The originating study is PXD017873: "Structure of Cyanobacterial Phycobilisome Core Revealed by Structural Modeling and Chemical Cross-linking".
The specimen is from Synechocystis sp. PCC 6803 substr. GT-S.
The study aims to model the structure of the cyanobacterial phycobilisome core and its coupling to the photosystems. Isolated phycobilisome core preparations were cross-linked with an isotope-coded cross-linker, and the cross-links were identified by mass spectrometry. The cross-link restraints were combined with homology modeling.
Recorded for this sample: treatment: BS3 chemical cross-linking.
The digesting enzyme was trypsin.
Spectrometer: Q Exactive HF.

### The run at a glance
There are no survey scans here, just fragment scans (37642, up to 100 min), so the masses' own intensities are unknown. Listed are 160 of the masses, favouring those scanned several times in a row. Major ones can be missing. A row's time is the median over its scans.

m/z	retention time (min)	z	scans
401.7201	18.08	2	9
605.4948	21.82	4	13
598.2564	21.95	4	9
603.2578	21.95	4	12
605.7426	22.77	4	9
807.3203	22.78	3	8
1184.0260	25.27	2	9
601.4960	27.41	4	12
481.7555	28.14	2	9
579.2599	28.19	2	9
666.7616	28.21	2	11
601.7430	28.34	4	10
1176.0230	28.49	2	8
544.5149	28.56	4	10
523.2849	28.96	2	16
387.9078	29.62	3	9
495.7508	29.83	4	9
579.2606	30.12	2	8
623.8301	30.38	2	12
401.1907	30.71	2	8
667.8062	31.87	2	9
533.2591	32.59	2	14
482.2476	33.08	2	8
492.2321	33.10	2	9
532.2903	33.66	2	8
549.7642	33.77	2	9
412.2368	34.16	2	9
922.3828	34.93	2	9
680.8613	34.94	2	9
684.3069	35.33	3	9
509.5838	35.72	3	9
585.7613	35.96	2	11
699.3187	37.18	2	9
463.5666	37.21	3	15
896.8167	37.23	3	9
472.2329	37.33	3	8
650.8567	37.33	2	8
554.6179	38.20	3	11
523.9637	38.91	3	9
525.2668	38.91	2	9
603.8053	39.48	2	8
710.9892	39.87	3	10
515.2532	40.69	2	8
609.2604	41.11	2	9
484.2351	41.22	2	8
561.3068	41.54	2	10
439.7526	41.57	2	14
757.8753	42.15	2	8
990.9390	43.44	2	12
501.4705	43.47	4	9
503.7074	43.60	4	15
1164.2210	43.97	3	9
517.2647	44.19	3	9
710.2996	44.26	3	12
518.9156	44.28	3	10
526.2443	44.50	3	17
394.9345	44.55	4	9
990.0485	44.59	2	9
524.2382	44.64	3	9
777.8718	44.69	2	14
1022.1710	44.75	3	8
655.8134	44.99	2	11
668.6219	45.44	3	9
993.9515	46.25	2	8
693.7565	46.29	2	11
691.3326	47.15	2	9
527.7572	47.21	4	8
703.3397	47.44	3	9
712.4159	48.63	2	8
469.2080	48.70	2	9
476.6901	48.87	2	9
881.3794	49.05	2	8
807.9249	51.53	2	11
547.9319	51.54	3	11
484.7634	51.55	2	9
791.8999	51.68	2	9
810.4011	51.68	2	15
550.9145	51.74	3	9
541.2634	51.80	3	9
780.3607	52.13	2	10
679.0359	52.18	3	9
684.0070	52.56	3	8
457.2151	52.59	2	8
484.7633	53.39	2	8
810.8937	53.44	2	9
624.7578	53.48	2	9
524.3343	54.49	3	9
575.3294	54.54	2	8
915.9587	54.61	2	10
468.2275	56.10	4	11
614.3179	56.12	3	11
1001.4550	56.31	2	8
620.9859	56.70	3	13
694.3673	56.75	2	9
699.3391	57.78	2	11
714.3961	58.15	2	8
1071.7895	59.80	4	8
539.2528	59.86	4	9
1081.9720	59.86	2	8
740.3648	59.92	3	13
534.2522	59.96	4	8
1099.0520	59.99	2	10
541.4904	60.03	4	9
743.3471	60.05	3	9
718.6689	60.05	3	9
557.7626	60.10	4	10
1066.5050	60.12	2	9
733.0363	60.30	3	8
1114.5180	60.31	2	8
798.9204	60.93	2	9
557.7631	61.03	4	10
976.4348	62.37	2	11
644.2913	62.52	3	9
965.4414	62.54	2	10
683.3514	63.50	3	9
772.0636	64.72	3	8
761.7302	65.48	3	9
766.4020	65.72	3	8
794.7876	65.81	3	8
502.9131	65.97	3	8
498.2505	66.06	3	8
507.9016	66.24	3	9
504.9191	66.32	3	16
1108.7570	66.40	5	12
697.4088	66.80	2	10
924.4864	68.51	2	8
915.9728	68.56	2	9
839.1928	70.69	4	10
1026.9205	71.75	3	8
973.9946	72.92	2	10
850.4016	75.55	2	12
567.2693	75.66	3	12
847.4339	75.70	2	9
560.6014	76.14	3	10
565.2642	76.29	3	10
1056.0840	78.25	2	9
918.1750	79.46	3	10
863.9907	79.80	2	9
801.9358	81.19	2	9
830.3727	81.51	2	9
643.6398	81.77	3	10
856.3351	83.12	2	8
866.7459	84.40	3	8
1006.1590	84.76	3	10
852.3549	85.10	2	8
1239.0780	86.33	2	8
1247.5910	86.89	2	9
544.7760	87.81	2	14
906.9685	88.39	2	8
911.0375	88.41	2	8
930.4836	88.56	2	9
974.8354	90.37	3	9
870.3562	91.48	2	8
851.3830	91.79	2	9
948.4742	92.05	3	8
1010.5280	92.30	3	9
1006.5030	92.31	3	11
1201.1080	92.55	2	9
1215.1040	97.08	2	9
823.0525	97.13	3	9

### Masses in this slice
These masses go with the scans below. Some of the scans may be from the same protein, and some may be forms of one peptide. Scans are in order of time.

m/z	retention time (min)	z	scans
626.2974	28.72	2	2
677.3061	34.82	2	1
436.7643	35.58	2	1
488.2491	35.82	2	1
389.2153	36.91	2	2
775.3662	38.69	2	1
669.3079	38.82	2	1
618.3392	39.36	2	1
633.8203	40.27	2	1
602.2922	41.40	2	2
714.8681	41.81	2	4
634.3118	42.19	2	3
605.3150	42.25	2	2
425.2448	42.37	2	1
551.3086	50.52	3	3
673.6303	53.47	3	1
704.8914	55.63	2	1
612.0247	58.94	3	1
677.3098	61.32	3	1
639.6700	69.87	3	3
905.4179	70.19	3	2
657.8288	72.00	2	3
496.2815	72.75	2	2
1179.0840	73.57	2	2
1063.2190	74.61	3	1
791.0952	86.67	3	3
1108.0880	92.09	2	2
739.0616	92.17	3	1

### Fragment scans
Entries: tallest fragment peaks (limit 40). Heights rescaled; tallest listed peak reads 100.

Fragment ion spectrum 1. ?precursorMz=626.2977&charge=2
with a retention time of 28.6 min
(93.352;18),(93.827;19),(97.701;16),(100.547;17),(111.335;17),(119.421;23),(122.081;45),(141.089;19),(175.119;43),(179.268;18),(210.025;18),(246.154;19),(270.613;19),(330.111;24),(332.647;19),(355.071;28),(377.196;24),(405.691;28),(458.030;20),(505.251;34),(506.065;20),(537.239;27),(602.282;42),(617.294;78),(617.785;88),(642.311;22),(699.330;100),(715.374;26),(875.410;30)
Proposed sequence: (pyro)-QLAEQGHQMAR
Estimated confidence: 99%
Alternative assignments: none
Source protein: ATP-dependent zinc metalloprotease FtsH 2 (ftsH2, Q55700)
Peak identities:
175.119  y1
246.154  y2
377.196  y3
505.251  y4
642.311  y5
699.330  y6
875.410  b8
405.691  y7-NH3++
617.294  p-H2O++
617.785  p-NH3++

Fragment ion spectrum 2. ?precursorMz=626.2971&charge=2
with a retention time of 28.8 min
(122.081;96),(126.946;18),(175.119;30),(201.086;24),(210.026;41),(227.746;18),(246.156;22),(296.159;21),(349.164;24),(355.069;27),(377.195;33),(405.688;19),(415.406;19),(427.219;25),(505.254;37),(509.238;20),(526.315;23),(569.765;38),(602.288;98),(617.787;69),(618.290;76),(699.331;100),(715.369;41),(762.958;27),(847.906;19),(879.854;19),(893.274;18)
The same precursor as scan 1 and at about the same time. Recurring here: scan 1's y1, y2, y3, y4 and y6.
Proposed sequence: (pyro)-QLAEQGHQMAR
Estimated confidence: 99%
Alternative assignments: none
Source protein: ATP-dependent zinc metalloprotease FtsH 2 (ftsH2, Q55700)
Peak identities:
175.119  y1
246.156  y2
377.195  y3
505.254  y4
699.331  y6
296.159  b3
405.688  y7-NH3++
617.787  p-NH3++
618.290  p-NH3++ iso1

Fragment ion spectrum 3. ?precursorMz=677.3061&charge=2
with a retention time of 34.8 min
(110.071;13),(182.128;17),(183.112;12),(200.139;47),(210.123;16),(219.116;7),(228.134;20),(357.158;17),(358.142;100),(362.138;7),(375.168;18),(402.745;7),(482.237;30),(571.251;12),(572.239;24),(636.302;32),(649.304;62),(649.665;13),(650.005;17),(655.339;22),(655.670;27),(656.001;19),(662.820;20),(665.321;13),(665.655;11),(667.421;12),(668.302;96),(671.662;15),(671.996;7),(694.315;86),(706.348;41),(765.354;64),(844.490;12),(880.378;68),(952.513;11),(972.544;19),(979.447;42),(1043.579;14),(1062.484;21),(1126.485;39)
Proposed sequence: QVM(ox)VDAPDYSGR
Estimated confidence: 99%
Alternative assignments: none
Source protein: ATP-dependent zinc metalloprotease FtsH 2 (ftsH2, Q55700)
Peak identities:
482.237  y4
694.315  y6
765.354  y7
880.378  y8
979.447  y9
1126.485  y10
228.134  b2
375.168  b3
1062.484  y10-CH4SO
210.123  b2-H2O
357.158  b3-H2O
358.142  b3-NH3
571.251  b5-H2O
572.239  b5-NH3
200.139  a2
668.302  p-H2O++
362.138  int M(ox)VD

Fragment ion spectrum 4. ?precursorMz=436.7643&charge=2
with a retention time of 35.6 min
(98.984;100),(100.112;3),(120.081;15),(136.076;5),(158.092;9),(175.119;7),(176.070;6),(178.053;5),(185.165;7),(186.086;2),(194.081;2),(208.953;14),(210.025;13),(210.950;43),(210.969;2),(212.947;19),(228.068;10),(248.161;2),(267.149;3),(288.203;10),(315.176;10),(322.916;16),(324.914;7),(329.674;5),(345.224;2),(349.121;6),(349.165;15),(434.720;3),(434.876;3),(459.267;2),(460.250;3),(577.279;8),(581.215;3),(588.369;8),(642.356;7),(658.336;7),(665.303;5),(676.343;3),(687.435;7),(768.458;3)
Proposed sequence: NAVNILTK
Estimated confidence: 90%
Alternative assignments: none
Source protein: Putative ammonium transporter sll0108 (sll0108, P54147)
Peak identities:
248.161  y2
588.369  y5
687.435  y6
186.086  b2
267.149  b3-H2O
158.092  a2

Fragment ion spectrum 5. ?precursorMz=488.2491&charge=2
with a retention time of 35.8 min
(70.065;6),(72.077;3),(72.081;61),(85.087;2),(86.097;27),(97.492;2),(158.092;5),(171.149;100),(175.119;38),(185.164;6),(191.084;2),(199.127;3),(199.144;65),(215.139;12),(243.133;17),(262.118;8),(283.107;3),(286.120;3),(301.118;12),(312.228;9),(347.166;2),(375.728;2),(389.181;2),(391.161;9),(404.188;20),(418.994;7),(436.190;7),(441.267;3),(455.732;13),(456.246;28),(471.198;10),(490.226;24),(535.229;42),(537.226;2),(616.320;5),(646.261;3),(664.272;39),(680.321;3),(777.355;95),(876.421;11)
Proposed sequence: VVLEMGGDR
Estimated confidence: 99%
Alternative assignments: none
Source protein: NAD(P)H-quinone oxidoreductase subunit N (ndhN, P74069)
Peak identities:
175.119  y1
347.166  y3
404.188  y4
535.229  y5
664.272  y6
777.355  y7
389.181  y7++
876.421  y8
199.144  b2
312.228  b3
441.267  b4
158.092  y1-NH3
646.261  y6-H2O
171.149  a2
215.139  int LE-CO
243.133  int LE
72.081  V immonium
86.097  L/I immonium

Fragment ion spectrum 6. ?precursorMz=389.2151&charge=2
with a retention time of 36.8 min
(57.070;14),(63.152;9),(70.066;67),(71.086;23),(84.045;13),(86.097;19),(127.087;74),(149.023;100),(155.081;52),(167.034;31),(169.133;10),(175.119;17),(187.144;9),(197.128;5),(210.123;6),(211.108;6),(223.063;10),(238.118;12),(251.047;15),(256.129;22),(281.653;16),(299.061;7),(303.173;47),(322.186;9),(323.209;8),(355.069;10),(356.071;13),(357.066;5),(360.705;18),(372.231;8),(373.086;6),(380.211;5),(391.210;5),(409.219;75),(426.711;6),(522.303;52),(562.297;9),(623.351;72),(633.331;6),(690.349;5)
Proposed sequence: GPTISFR
Estimated confidence: 85%
Alternative assignments: GPTLSFR 10%
Source protein: Glycogen operon protein GlgX (glgX, P73608)
Peak identities for the leading candidate:
175.119  y1
322.186  y2
409.219  y3
522.303  y4
623.351  y5
360.705  y6++
155.081  b2
256.129  b3
391.210  y3-H2O
303.173  y5-H2O++
238.118  b3-H2O
127.087  a2
380.211  p-H2O++
70.066  P immonium
86.097  L/I immonium

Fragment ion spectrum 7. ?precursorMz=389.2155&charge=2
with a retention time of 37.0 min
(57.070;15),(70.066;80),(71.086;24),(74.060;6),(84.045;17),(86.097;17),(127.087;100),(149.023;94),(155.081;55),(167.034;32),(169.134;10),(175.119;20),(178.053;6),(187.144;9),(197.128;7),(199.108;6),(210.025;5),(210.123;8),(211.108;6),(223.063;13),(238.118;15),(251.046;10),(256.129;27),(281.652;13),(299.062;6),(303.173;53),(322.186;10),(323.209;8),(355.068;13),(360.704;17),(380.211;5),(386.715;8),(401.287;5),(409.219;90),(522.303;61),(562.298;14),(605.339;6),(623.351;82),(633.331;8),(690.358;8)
Same precursor as scan 6 and at about the same time. Shared peaks include scan 6's b2, b3, y1, y2, y3, y4, y5 and y6++.
Proposed sequence: GPTISFR
Estimated confidence: 85%
Alternative assignments: GPTLSFR 10%
Source protein: Glycogen operon protein GlgX (glgX, P73608)
Peak identities for the leading candidate:
175.119  y1
322.186  y2
409.219  y3
522.303  y4
623.351  y5
360.704  y6++
155.081  b2
256.129  b3
605.339  y5-H2O
303.173  y5-H2O++
238.118  b3-H2O
127.087  a2
380.211  p-H2O++
199.108  int PT
70.066  P immonium
74.060  T immonium
86.097  L/I immonium

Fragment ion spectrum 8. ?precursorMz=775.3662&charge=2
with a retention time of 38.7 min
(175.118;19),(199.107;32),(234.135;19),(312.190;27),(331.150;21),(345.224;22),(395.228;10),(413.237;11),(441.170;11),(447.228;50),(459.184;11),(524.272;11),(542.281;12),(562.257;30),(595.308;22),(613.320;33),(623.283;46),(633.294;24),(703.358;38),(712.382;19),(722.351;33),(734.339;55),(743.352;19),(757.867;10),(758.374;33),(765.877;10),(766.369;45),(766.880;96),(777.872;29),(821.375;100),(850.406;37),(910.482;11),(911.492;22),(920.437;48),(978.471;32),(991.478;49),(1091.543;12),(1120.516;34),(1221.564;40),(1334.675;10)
Proposed sequence: TGAGGDLQQVTEM(ox)AR
Estimated confidence: 90%
Alternative assignments: none
Source protein: ATP-dependent zinc metalloprotease FtsH 2 (ftsH2, Q55700)
Peak identities:
175.118  y1
623.283  y5
722.351  y6
850.406  y7
978.471  y8
1091.543  y9
459.184  b6
441.170  b6-H2O
766.369  p-H2O++

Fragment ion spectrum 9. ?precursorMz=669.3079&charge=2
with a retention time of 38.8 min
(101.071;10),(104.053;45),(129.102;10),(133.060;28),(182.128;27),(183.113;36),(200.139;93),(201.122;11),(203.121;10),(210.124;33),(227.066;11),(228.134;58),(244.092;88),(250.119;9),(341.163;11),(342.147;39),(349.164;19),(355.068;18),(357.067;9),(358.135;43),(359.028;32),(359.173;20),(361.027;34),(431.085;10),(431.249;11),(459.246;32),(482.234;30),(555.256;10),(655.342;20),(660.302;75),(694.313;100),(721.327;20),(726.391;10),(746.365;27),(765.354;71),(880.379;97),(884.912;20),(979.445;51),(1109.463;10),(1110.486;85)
Relative to scan 3, this peptide measures about 16.00 Da lighter. Shared peaks include scan 3's b2, y4, y6, y7, y8 and y9. Moved by the same mass: that scan's b3 to 359.173, y10 to 1110.486.
Proposed sequence: QVMVDAPDYSGR
Estimated confidence: 99%
Alternative assignments: none
Source protein: ATP-dependent zinc metalloprotease FtsH 2 (ftsH2, Q55700)
Peak identities:
482.234  y4
694.313  y6
765.354  y7
880.379  y8
979.445  y9
1110.486  y10
228.134  b2
359.173  b3
210.124  b2-H2O
341.163  b3-H2O
342.147  b3-NH3
555.256  b5-H2O
101.071  a1
200.139  a2
660.302  p-H2O++
104.053  M immonium

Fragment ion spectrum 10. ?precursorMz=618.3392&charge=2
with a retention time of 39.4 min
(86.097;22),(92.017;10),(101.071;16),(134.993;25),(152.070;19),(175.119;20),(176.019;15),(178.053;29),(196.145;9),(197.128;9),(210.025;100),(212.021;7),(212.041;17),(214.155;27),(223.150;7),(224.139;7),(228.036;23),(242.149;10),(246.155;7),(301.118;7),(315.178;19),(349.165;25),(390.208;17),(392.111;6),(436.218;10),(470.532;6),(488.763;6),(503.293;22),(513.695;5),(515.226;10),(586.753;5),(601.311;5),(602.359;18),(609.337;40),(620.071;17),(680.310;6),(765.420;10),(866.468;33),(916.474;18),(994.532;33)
Proposed sequence: QIQTYVISQR
Estimated confidence: 99%
Alternative assignments: none
Source protein: Protein translocase subunit SecY (secY, P77964)
Peak identities:
175.119  y1
390.208  y3
503.293  y4
602.359  y5
765.420  y6
866.468  y7
994.532  y8
242.149  b2
488.763  y8-H2O++
224.139  b2-H2O
916.474  b8-NH3
101.071  a1
214.155  a2
609.337  p-H2O++
86.097  L/I immonium

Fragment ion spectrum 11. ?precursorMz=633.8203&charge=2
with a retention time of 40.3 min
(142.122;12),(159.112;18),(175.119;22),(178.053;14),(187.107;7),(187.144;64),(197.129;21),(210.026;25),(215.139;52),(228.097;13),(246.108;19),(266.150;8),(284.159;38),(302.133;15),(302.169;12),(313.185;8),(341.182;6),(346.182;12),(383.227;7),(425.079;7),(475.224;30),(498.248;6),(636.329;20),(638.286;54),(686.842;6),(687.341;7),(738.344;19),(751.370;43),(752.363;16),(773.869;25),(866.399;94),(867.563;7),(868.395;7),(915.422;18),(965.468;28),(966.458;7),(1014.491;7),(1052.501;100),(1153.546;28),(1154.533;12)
Proposed sequence: ITSVDLYENGR
Estimated confidence: 99%
Alternative assignments: none
Source protein: ATP-dependent zinc metalloprotease FtsH 2 (ftsH2, Q55700)
Peak identities:
175.119  y1
346.182  y3
475.224  y4
638.286  y5
751.370  y6
866.399  y7
965.468  y8
1052.501  y9
1153.546  y10
215.139  b2
302.169  b3
197.129  b2-H2O
284.159  b3-H2O
383.227  b4-H2O
498.248  b5-H2O
187.144  a2
159.112  int SV-CO
187.107  int SV
302.133  int SVD

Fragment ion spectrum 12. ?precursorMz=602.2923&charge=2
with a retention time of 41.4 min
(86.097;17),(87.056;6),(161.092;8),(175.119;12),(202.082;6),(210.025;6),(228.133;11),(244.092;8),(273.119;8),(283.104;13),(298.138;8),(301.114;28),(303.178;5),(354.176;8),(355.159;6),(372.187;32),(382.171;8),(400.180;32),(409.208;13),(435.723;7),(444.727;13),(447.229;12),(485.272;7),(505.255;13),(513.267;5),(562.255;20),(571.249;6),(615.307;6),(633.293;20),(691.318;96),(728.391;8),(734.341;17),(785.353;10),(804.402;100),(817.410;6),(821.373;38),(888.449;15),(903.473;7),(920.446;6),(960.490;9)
Proposed sequence: GDAGVIGEMAQR
Estimated confidence: 99%
Alternative assignments: none
Source protein: Glycogen operon protein GlgX (glgX, P73608)
Peak identities:
175.119  y1
303.178  y2
505.255  y4
691.318  y6
804.402  y7
903.473  y8
960.490  y9
244.092  b3
301.114  b4
400.180  b5
513.267  b6
283.104  b4-H2O
382.171  b5-H2O
273.119  a4
372.187  a5
485.272  a6
228.133  int AGV
86.097  L/I immonium

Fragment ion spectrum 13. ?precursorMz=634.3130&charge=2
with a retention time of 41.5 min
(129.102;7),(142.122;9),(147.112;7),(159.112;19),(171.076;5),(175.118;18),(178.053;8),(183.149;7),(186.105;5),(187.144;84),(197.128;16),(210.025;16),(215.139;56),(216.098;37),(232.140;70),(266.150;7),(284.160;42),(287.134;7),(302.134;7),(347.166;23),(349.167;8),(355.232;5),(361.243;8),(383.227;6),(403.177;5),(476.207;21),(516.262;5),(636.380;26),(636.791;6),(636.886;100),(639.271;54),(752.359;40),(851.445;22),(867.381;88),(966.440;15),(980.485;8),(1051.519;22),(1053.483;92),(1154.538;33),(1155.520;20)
Compared with scan 11, this peptide measures about 0.99 Da heavier. Shared peaks include scan 11's b2 and y1. Moved by the same mass: that scan's y3 to 347.166, y4 to 476.207, y5 to 639.271, y6 to 752.359, y7 to 867.381.
Proposed sequence: ITSVDLYEN(deam)GR
Estimated confidence: 99%
Alternative assignments: none
Source protein: ATP-dependent zinc metalloprotease FtsH 2 (ftsH2, Q55700)
Peak identities:
175.118  y1
232.140  y2
347.166  y3
476.207  y4
639.271  y5
752.359  y6
867.381  y7
966.440  y8
1053.483  y9
1154.538  y10
215.139  b2
516.262  b5
197.128  b2-H2O
284.160  b3-H2O
383.227  b4-H2O
187.144  a2
302.134  int SVD

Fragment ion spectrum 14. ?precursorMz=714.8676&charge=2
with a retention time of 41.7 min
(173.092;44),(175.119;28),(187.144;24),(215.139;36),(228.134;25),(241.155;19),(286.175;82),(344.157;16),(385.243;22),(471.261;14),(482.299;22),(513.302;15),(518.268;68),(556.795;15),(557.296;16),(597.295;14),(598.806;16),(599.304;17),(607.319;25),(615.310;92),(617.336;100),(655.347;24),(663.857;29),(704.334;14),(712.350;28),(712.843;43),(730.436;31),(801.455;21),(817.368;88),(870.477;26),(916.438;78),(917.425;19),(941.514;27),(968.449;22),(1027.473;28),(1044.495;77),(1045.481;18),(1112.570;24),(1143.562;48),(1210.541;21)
Proposed sequence: TAIVQVSDPEVDR
Estimated confidence: 99%
Alternative assignments: none
Source protein: ATP-dependent zinc metalloprotease FtsH 2 (ftsH2, Q55700)
Peak identities:
175.119  y1
615.310  y5
817.368  y7
916.438  y8
1044.495  y9
1143.562  y10
173.092  b2
286.175  b3
385.243  b4
513.302  b5
597.295  y5-H2O
1027.473  y9-NH3
655.347  y12-H2O++
228.134  int VQ

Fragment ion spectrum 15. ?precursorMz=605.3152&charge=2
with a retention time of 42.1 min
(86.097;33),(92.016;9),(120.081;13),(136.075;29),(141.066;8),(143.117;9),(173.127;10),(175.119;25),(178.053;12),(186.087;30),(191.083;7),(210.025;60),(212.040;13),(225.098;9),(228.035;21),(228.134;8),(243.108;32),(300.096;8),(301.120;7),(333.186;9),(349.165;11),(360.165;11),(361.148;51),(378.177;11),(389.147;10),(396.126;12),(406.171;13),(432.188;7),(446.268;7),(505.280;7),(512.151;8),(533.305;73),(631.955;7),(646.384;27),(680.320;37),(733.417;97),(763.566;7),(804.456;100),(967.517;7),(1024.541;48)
Proposed sequence: ANGYASISLSAR
Estimated confidence: 99%
Alternative assignments: none
Source protein: NAD(P)H-quinone oxidoreductase subunit N (ndhN, P74069)
Peak identities:
175.119  y1
333.186  y3
446.268  y4
533.305  y5
646.384  y6
733.417  y7
804.456  y8
967.517  y9
1024.541  y10
186.087  b2
243.108  b3
406.171  b4
225.098  b3-H2O
389.147  b4-NH3
378.177  a4
86.097  L/I immonium
136.075  Y immonium

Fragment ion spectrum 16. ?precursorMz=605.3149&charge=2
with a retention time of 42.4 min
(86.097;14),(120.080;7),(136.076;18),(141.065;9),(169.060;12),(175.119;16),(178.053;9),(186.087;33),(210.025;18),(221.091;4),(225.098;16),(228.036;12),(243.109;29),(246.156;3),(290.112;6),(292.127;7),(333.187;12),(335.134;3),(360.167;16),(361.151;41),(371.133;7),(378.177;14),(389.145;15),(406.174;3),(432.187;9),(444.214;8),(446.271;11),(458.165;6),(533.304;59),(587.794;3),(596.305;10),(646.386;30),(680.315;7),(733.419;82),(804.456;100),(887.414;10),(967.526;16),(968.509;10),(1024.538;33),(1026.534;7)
The same precursor as scan 15 and at about the same time. The peaks in common include scan 15's y3, y4, y5, y6, y7, y8, y9 and y10.
Proposed sequence: ANGYASISLSAR
Estimated confidence: 99%
Alternative assignments: none
Source protein: NAD(P)H-quinone oxidoreductase subunit N (ndhN, P74069)
Peak identities:
175.119  y1
246.156  y2
333.187  y3
446.271  y4
533.304  y5
646.386  y6
733.419  y7
804.456  y8
967.526  y9
1024.538  y10
186.087  b2
243.109  b3
406.174  b4
169.060  b2-NH3
225.098  b3-H2O
389.145  b4-NH3
378.177  a4
596.305  p-H2O++
221.091  int GY
292.127  int GYA
335.134  int NGY
86.097  L/I immonium
136.076  Y immonium

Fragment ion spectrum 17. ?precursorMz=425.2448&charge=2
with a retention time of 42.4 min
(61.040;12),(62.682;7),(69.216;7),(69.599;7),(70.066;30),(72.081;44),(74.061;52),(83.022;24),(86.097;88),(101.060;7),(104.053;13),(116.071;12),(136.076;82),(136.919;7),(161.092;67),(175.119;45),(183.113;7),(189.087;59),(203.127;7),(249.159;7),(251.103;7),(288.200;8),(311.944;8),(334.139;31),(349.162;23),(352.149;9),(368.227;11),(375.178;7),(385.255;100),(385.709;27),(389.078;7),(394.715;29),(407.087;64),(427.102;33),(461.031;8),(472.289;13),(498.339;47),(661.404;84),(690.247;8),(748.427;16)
Proposed sequence: TSYLPLR
Estimated confidence: 99%
Alternative assignments: none
Source protein: Protein translocase subunit SecY (secY, P77964)
Peak identities:
175.119  y1
288.200  y2
385.255  y3
498.339  y4
661.404  y5
748.427  y6
189.087  b2
352.149  b3
368.227  y3-NH3
334.139  b3-H2O
74.061  a1
161.092  a2
251.103  int SY
70.066  P immonium
86.097  L/I immonium
136.076  Y immonium

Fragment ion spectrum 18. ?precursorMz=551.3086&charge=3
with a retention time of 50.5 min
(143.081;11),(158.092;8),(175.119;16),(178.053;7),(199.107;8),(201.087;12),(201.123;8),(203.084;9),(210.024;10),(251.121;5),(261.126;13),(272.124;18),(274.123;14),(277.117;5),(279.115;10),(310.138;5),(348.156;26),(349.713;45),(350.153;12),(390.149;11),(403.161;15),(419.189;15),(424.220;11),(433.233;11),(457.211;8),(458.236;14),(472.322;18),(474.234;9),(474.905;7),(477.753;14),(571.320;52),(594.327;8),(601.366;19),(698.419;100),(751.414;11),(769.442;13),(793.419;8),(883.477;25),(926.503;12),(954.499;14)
Proposed sequence: SRVDLPTNAPELIAR
Estimated confidence: 99%
Alternative assignments: none
Source protein: ATP-dependent zinc metalloprotease FtsH 2 (ftsH2, Q55700)
Peak identities:
175.119  y1
472.322  y4
601.366  y5
698.419  y6
349.713  y6++
458.236  b4
571.320  b5
954.499  b9
477.753  b9++
158.092  y1-NH3
751.414  b7-H2O
433.233  b8-H2O++
926.503  a9
199.107  int PT

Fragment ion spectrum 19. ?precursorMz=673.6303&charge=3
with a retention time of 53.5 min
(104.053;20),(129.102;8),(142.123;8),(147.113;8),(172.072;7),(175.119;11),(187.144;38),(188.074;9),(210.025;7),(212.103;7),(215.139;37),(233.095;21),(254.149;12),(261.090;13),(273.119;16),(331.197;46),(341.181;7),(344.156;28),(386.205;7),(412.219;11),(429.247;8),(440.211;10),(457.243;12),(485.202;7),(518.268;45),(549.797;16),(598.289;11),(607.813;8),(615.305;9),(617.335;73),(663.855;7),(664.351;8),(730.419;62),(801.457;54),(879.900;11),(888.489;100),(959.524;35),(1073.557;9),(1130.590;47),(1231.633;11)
Proposed sequence: MEGPNNFQQGHWFDPSK
Estimated confidence: 60%
Alternative assignments: none
Source protein: Glycogen operon protein GlgX (glgX, P73608), if the peptide is right
Peak identities:
147.113  y1
331.197  y3
879.900  y15++
261.090  b2
129.102  y1-H2O
233.095  a2
104.053  M immonium
Another precursor seems to contribute: ITGNASAIVSNAAR [z=2] - y1 175.119, b2 215.139, b4 386.205, b5 457.243, y5 518.268, y6 617.335, y7 730.419, y8 801.457, y9 888.489, y10 959.524, y12 1130.590, y13 1231.633

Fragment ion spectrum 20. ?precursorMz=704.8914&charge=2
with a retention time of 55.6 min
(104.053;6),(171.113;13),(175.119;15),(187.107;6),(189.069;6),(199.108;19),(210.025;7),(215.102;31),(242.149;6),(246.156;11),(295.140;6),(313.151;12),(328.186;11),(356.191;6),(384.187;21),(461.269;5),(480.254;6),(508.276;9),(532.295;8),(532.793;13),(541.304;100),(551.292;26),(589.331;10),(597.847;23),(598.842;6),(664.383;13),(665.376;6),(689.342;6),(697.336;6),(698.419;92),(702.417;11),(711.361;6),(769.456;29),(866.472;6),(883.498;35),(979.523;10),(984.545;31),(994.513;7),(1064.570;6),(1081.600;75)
Relative to scan 18, this peptide measures about 243.14 Da lighter. The peaks in common include scan 18's y1 and y6. Shifted by that mass: that scan's b4 to 215.102 (b2 here), b5 to 328.186 (b3 here), b9 to 711.361 (b7 here).
Proposed sequence: VDLPTNAPELIAR
Estimated confidence: 99%
Alternative assignments: none
Source protein: ATP-dependent zinc metalloprotease FtsH 2 (ftsH2, Q55700)
Peak identities:
175.119  y1
246.156  y2
698.419  y6
769.456  y7
883.498  y8
984.545  y9
1081.600  y10
541.304  y10++
597.847  y11++
215.102  b2
328.186  b3
711.361  b7
866.472  y8-NH3
1064.570  y10-NH3
532.295  y10-H2O++
532.793  y10-NH3++
589.331  y11-NH3++
508.276  b5-H2O
187.107  a2
171.113  int PT-CO
199.108  int PT
295.140  int PTN-H2O
313.151  int PTN
384.187  int PTNA

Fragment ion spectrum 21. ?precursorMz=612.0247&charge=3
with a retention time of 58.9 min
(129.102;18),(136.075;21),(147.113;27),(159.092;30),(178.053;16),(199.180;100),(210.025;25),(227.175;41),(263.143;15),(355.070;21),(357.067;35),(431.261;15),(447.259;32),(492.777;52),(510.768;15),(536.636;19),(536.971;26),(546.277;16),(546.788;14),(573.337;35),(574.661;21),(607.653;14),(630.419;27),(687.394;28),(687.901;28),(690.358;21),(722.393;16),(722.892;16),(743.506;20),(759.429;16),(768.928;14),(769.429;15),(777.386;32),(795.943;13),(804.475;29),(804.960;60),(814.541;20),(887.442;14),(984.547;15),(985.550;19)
Proposed sequence: LIAYHEVGHAIVGTLLK
Estimated confidence: 90%
Alternative assignments: none
Source protein: ATP-dependent zinc metalloprotease FtsH 2 (ftsH2, Q55700)
Peak identities:
147.113  y1
630.419  y6
743.506  y7
814.541  y8
687.394  y13++
768.928  y14++
536.636  y15+++
227.175  b2
510.768  b9++
546.277  b10++
129.102  y1-H2O
795.943  y15-NH3++
722.393  b14-H2O++
199.180  a2
136.075  Y immonium
536.971  y15+++ iso1
687.901  y13++ iso1
722.892  b14-H2O++ iso1
769.429  y14++ iso1

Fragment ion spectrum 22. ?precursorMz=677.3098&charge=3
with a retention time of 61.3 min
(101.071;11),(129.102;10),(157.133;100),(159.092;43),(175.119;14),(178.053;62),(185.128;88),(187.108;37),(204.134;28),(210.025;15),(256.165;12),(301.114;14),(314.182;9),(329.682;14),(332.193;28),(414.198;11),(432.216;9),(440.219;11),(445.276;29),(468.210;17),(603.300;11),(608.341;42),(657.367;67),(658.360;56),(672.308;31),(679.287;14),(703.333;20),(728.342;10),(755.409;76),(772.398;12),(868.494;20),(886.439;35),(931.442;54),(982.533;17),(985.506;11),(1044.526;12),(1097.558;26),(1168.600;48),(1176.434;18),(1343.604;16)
Proposed sequence: DVWGTQPNWDDIYQHR
Estimated confidence: 60%
Alternative assignments: none
Source protein: Glycogen operon protein GlgX (glgX, P73608), if the peptide is right
Peak identities:
175.119  y1
603.300  y4
1343.604  y10
672.308  y10++
187.108  a2
101.071  Q immonium
159.092  W immonium
Another precursor seems to contribute: ALADNLFYLQGK [z=2] - b2 185.128, y2 204.134, b3 256.165, y3 332.193, y4 445.276, y5 608.341, y6 755.409, y7 868.494, y8 982.533, y9 1097.558, y10 1168.600

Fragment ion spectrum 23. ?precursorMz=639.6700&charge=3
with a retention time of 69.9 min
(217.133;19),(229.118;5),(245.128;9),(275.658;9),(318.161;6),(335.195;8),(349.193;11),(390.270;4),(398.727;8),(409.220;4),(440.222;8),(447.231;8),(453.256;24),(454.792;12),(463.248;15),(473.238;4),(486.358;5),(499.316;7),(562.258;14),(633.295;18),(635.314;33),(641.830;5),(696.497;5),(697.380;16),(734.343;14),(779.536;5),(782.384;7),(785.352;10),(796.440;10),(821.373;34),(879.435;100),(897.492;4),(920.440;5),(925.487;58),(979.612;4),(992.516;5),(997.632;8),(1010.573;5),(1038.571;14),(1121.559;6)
Proposed sequence: RAPQPFVEIPFPESFR
Estimated confidence: 99%
Alternative assignments: none
Source protein: Glycogen operon protein GlgX (glgX, P73608)
Peak identities:
409.220  y3
635.314  y5
318.161  y5++
782.384  y6
879.435  y7
440.222  y7++
992.516  y8
1121.559  y9
453.256  b4
275.658  b5++
697.380  b6
349.193  b6++
796.440  b7
398.727  b7++
925.487  b8
463.248  b8++
1038.571  b9
897.492  a8
1010.573  a9
217.133  int PF-CO
229.118  int VE
245.128  int PF
473.238  int PFVE

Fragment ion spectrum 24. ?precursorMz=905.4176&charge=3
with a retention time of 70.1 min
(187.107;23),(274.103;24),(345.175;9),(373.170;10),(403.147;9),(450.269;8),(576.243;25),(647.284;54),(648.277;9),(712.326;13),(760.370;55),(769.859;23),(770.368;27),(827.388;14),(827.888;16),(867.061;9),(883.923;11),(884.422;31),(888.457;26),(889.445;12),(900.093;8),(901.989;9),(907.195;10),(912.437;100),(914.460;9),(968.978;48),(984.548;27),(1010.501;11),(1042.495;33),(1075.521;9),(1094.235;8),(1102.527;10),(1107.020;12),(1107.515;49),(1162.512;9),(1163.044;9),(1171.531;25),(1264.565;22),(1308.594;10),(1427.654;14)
Proposed sequence: VSGEEEM(ox)IGLDIGEHGMEAYTGFVK
Estimated confidence: 99%
Alternative assignments: none
Source protein: Putative ammonium transporter sll0108 (sll0108, P54147)
Peak identities:
450.269  y4
914.460  y8
1102.527  y10
769.859  y14++
827.388  y15++
883.923  y16++
912.437  y17++
968.978  y18++
1042.495  y19++
1107.020  y20++
1171.531  y21++
1264.565  y23++
187.107  b2
373.170  b4
1010.501  y19-CH4SO++
1162.512  y21-H2O++
345.175  a4
274.103  int SGE
403.147  int SGEE
770.368  y14++ iso1
827.888  y15++ iso1

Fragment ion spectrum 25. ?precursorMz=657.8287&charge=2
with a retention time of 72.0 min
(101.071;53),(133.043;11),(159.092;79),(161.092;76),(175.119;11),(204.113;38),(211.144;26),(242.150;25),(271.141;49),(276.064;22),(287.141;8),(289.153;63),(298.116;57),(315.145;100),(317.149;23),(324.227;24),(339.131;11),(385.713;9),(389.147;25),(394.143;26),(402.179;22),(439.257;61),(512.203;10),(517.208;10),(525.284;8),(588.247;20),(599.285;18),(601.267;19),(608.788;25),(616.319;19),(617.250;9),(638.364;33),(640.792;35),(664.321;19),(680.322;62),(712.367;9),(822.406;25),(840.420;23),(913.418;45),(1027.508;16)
Proposed sequence: WQPLLDC(cam)LQAA
Estimated confidence: 99%
Alternative assignments: none
Source protein: NAD(P)H-quinone oxidoreductase subunit N (ndhN, P74069)
Peak identities:
161.092  y2
289.153  y3
315.145  b2
525.284  b4
638.364  b5
913.418  b7
271.141  y3-H2O
298.116  b2-NH3
324.227  int PLL
389.147  int LDC(cam)
402.179  int C(cam)LQ
439.257  int PLLD
517.208  int DC(cam)LQ
599.285  int PLLDC(cam)
712.367  int PLLDC(cam)L
101.071  Q immonium
133.043  C(cam) immonium
159.092  W immonium

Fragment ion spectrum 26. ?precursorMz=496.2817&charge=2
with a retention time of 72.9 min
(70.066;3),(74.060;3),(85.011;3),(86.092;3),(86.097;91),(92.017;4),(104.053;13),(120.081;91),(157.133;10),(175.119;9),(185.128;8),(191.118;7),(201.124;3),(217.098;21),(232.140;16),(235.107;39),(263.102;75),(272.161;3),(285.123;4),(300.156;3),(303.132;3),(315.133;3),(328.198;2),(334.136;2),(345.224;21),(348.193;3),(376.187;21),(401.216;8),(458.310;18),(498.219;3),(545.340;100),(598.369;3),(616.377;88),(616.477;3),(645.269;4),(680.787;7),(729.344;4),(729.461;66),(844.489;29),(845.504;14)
Proposed sequence: FDLASILGR
Estimated confidence: 99%
Alternative assignments: none
Source protein: Glycogen operon protein GlgX (glgX, P73608)
Peak identities:
175.119  y1
232.140  y2
345.224  y3
458.310  y4
545.340  y5
616.377  y6
729.461  y7
844.489  y8
263.102  b2
376.187  b3
328.198  y3-NH3
598.369  y6-H2O
235.107  a2
348.193  a3
157.133  int LA-CO
185.128  int LA
201.124  int SI
272.161  int LAS
300.156  int DLA
86.097  L/I immonium
120.081  F immonium

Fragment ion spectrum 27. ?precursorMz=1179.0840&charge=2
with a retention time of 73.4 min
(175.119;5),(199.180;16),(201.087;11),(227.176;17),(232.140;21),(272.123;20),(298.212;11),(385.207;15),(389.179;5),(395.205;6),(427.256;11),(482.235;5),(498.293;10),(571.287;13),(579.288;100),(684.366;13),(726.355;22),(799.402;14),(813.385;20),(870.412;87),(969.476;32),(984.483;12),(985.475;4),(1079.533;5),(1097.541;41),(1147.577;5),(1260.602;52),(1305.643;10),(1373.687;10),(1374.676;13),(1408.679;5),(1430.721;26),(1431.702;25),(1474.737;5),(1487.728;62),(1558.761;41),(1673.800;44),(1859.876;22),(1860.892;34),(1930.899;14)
Proposed sequence: LIAEAWDAGGLYQVGSFPSYGR
Estimated confidence: 99%
Alternative assignments: none
Source protein: Glycogen operon protein GlgX (glgX, P73608)
Peak identities:
175.119  y1
232.140  y2
395.205  y3
482.235  y4
579.288  y5
726.355  y6
813.385  y7
870.412  y8
969.476  y9
1373.687  y12
1430.721  y13
1558.761  y15
1673.800  y16
1859.876  y17
1930.899  y18
227.176  b2
298.212  b3
427.256  b4
498.293  b5
684.366  b6
799.402  b7
984.483  b10
1487.728  b14
1079.533  b11-H2O
199.180  a2
201.087  int AE
272.123  int AEA
385.207  int IAEA
389.179  int GSFP
1860.892  y17 iso1

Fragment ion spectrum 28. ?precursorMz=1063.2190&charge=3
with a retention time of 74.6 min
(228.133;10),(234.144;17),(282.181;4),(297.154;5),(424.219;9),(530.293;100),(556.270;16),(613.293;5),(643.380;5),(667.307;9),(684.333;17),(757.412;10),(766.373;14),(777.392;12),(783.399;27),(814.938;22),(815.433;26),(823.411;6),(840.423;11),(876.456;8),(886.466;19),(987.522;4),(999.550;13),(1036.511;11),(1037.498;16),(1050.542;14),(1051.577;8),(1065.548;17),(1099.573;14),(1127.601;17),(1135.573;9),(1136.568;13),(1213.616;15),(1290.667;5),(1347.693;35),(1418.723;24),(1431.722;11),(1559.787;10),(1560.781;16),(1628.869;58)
Proposed sequence: NIAQEGAVGPIYFAQPIAGYQLENLPAQSK
Estimated confidence: 99%
Alternative assignments: none
Source protein: NAD(P)H-quinone oxidoreductase subunit N (ndhN, P74069)
Peak identities:
234.144  y2
530.293  y5
643.380  y6
757.412  y7
886.466  y8
999.550  y9
1127.601  y10
1290.667  y11
1347.693  y12
1418.723  y13
1628.869  y15
814.938  y15++
228.133  b2
556.270  b5
613.293  b6
684.333  b7
783.399  b8
840.423  b9
1050.542  b11
1213.616  b12
1431.722  b14
1559.787  b15
667.307  b7-NH3
766.373  b8-NH3
282.181  int PIA
297.154  int AQP
424.219  int IYF
815.433  y15++ iso1
1560.781  b15 iso1

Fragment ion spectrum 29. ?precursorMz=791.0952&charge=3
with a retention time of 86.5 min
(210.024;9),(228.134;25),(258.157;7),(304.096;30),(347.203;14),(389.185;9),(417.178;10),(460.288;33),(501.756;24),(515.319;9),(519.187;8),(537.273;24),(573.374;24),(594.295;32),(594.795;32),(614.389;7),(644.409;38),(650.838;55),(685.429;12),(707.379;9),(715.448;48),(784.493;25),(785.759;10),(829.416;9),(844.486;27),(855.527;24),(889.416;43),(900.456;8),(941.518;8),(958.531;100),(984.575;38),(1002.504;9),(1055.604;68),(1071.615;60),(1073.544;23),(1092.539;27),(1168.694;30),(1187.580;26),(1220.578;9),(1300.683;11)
Proposed sequence: RTPGFSGADLANLLNEAAILTAR
Estimated confidence: 99%
Alternative assignments: none
Source protein: ATP-dependent zinc metalloprotease FtsH 2 (ftsH2, Q55700)
Peak identities:
347.203  y3
460.288  y4
573.374  y5
644.409  y6
715.448  y7
844.486  y8
958.531  y9
1071.615  y10
258.157  b2
889.416  b9
1002.504  b10
501.756  b10++
1073.544  b11
537.273  b11++
1187.580  b12
594.295  b12++
1300.683  b13
650.838  b13++
707.379  b14++
941.518  y9-NH3
228.134  int NL
389.185  int PGFS
594.795  b12++ iso1

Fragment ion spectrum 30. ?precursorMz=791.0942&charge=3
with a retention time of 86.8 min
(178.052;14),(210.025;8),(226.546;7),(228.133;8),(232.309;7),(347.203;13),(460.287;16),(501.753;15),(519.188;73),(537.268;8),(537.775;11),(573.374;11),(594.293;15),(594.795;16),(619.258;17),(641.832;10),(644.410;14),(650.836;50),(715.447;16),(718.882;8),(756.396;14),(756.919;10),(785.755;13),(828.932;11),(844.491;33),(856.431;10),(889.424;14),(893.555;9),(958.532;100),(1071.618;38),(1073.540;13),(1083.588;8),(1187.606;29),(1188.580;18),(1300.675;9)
The same precursor as scan 29 and at about the same time. Shared peaks include scan 29's y3, y4, y5, y6, y7, y8, y9 and y10.
Proposed sequence: RTPGFSGADLANLLNEAAILTAR
Estimated confidence: 99%
Alternative assignments: none
Source protein: ATP-dependent zinc metalloprotease FtsH 2 (ftsH2, Q55700)
Peak identities:
347.203  y3
460.287  y4
573.374  y5
644.410  y6
715.447  y7
844.491  y8
958.532  y9
1071.618  y10
889.424  b9
501.753  b10++
1073.540  b11
537.268  b11++
594.293  b12++
1300.675  b13
650.836  b13++
828.932  b16++
641.832  b13-H2O++
228.133  int NL
594.795  b12++ iso1

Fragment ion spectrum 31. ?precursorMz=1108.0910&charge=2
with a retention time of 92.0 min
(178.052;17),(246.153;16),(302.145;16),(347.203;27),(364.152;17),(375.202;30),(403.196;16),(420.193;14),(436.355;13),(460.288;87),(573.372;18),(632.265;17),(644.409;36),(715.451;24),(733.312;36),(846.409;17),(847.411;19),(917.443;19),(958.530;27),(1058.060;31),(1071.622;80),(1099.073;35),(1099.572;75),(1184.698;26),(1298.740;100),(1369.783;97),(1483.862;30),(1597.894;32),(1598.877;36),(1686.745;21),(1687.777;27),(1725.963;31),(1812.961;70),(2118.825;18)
Compared with scan 30, this peptide measures about 156.09 Da lighter. The peaks in common include that scan's y3, y4, y5, y6, y7, y9 and y10. Shifted by that mass: scan 30's b11 to 917.443 (b10 here).
Proposed sequence: TPGFSGADLANLLNEAAILTAR
Estimated confidence: 99%
Alternative assignments: none
Source protein: ATP-dependent zinc metalloprotease FtsH 2 (ftsH2, Q55700)
Peak identities:
246.153  y2
347.203  y3
460.288  y4
573.372  y5
644.409  y6
715.451  y7
958.530  y9
1071.622  y10
1184.698  y11
1298.740  y12
1369.783  y13
1597.894  y15
1725.963  y17
1812.961  y18
403.196  b4
733.312  b8
846.409  b9
917.443  b10
375.202  a4
1099.073  p-H2O++
1099.572  p-NH3++

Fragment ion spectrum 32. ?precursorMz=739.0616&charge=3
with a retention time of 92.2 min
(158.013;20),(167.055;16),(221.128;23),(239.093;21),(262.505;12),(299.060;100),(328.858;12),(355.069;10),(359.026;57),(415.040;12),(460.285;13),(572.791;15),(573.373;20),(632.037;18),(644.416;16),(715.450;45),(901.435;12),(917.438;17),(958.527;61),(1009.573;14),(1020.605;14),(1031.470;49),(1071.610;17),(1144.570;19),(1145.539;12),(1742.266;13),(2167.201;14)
The same neutral mass as scan 31, in a different charge state and at about the same time. Shared peaks include that scan's b10, y4, y5, y6, y7, y9 and y10.
Proposed sequence: TPGFSGADLANLLNEAAILTAR
Estimated confidence: 90%
Alternative assignments: none
Source protein: ATP-dependent zinc metalloprotease FtsH 2 (ftsH2, Q55700)
Peak identities:
460.285  y4
573.373  y5
644.416  y6
715.450  y7
958.527  y9
1071.610  y10
917.438  b10
1031.470  b11
1144.570  b12

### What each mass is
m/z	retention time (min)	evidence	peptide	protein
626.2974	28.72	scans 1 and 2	(pyro)-QLAEQGHQMAR	ftsH2
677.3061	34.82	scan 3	QVM(ox)VDAPDYSGR	ftsH2
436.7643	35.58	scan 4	NAVNILTK	sll0108
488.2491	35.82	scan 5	VVLEMGGDR	ndhN
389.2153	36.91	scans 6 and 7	GPTISFR	glgX
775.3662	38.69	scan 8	TGAGGDLQQVTEM(ox)AR	ftsH2
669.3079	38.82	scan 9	QVMVDAPDYSGR	ftsH2
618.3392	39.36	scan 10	QIQTYVISQR	secY
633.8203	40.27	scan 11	ITSVDLYENGR	ftsH2
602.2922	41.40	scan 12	GDAGVIGEMAQR	glgX
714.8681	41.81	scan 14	TAIVQVSDPEVDR	ftsH2
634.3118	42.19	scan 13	ITSVDLYEN(deam)GR	ftsH2
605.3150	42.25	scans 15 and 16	ANGYASISLSAR	ndhN
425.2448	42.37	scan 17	TSYLPLR	secY
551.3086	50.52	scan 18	SRVDLPTNAPELIAR	ftsH2
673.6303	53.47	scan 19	MEGPNNFQQGHWFDPSK (uncertain)	glgX, if the peptide is right
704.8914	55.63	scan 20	VDLPTNAPELIAR	ftsH2
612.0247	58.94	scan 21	LIAYHEVGHAIVGTLLK	ftsH2
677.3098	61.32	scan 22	DVWGTQPNWDDIYQHR (uncertain)	glgX, if the peptide is right
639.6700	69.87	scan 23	RAPQPFVEIPFPESFR	glgX
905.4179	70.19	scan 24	VSGEEEM(ox)IGLDIGEHGMEAYTGFVK	sll0108
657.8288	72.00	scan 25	WQPLLDC(cam)LQAA	ndhN
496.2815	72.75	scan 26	FDLASILGR	glgX
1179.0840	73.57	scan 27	LIAEAWDAGGLYQVGSFPSYGR	glgX
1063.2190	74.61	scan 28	NIAQEGAVGPIYFAQPIAGYQLENLPAQSK	ndhN
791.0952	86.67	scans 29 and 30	RTPGFSGADLANLLNEAAILTAR	ftsH2
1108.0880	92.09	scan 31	TPGFSGADLANLLNEAAILTAR	ftsH2
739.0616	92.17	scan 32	TPGFSGADLANLLNEAAILTAR	ftsH2

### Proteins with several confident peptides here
- Scans 1, 2, 3, 8, 9, 11, 13, 14, 18, 20, 21, 29, 30, 31 and 32: 10 peptides of ATP-dependent zinc metalloprotease FtsH 2 (ftsH2, Q55700). These scans cover residues 57-80, 84-98, 336-347, 372-394, 429-445, 506-520 and 569-579 of its 627 residues.
- Scans 4 and 24: 2 peptides of Putative ammonium transporter sll0108 (sll0108, P54147). These scans cover residues 119-126 and 467-491 of its 507 residues.
- Scans 5, 15, 16, 25 and 28: 4 peptides of NAD(P)H-quinone oxidoreductase subunit N (ndhN, P74069). These scans cover residues 43-54, 78-107, 139-147 and 151-161 of its 161 residues.
- Scans 6, 7, 12, 23, 26 and 27: 5 peptides of Glycogen operon protein GlgX (glgX, P73608). These scans cover residues 54-69, 289-295, 350-358, 385-406 and 424-435 of its 707 residues. Scans 19 and 22 may belong here too.
- Scans 10 and 17: 2 peptides of Protein translocase subunit SecY (secY, P77964). These scans cover residues 262-268 and 425-434 of its 442 residues.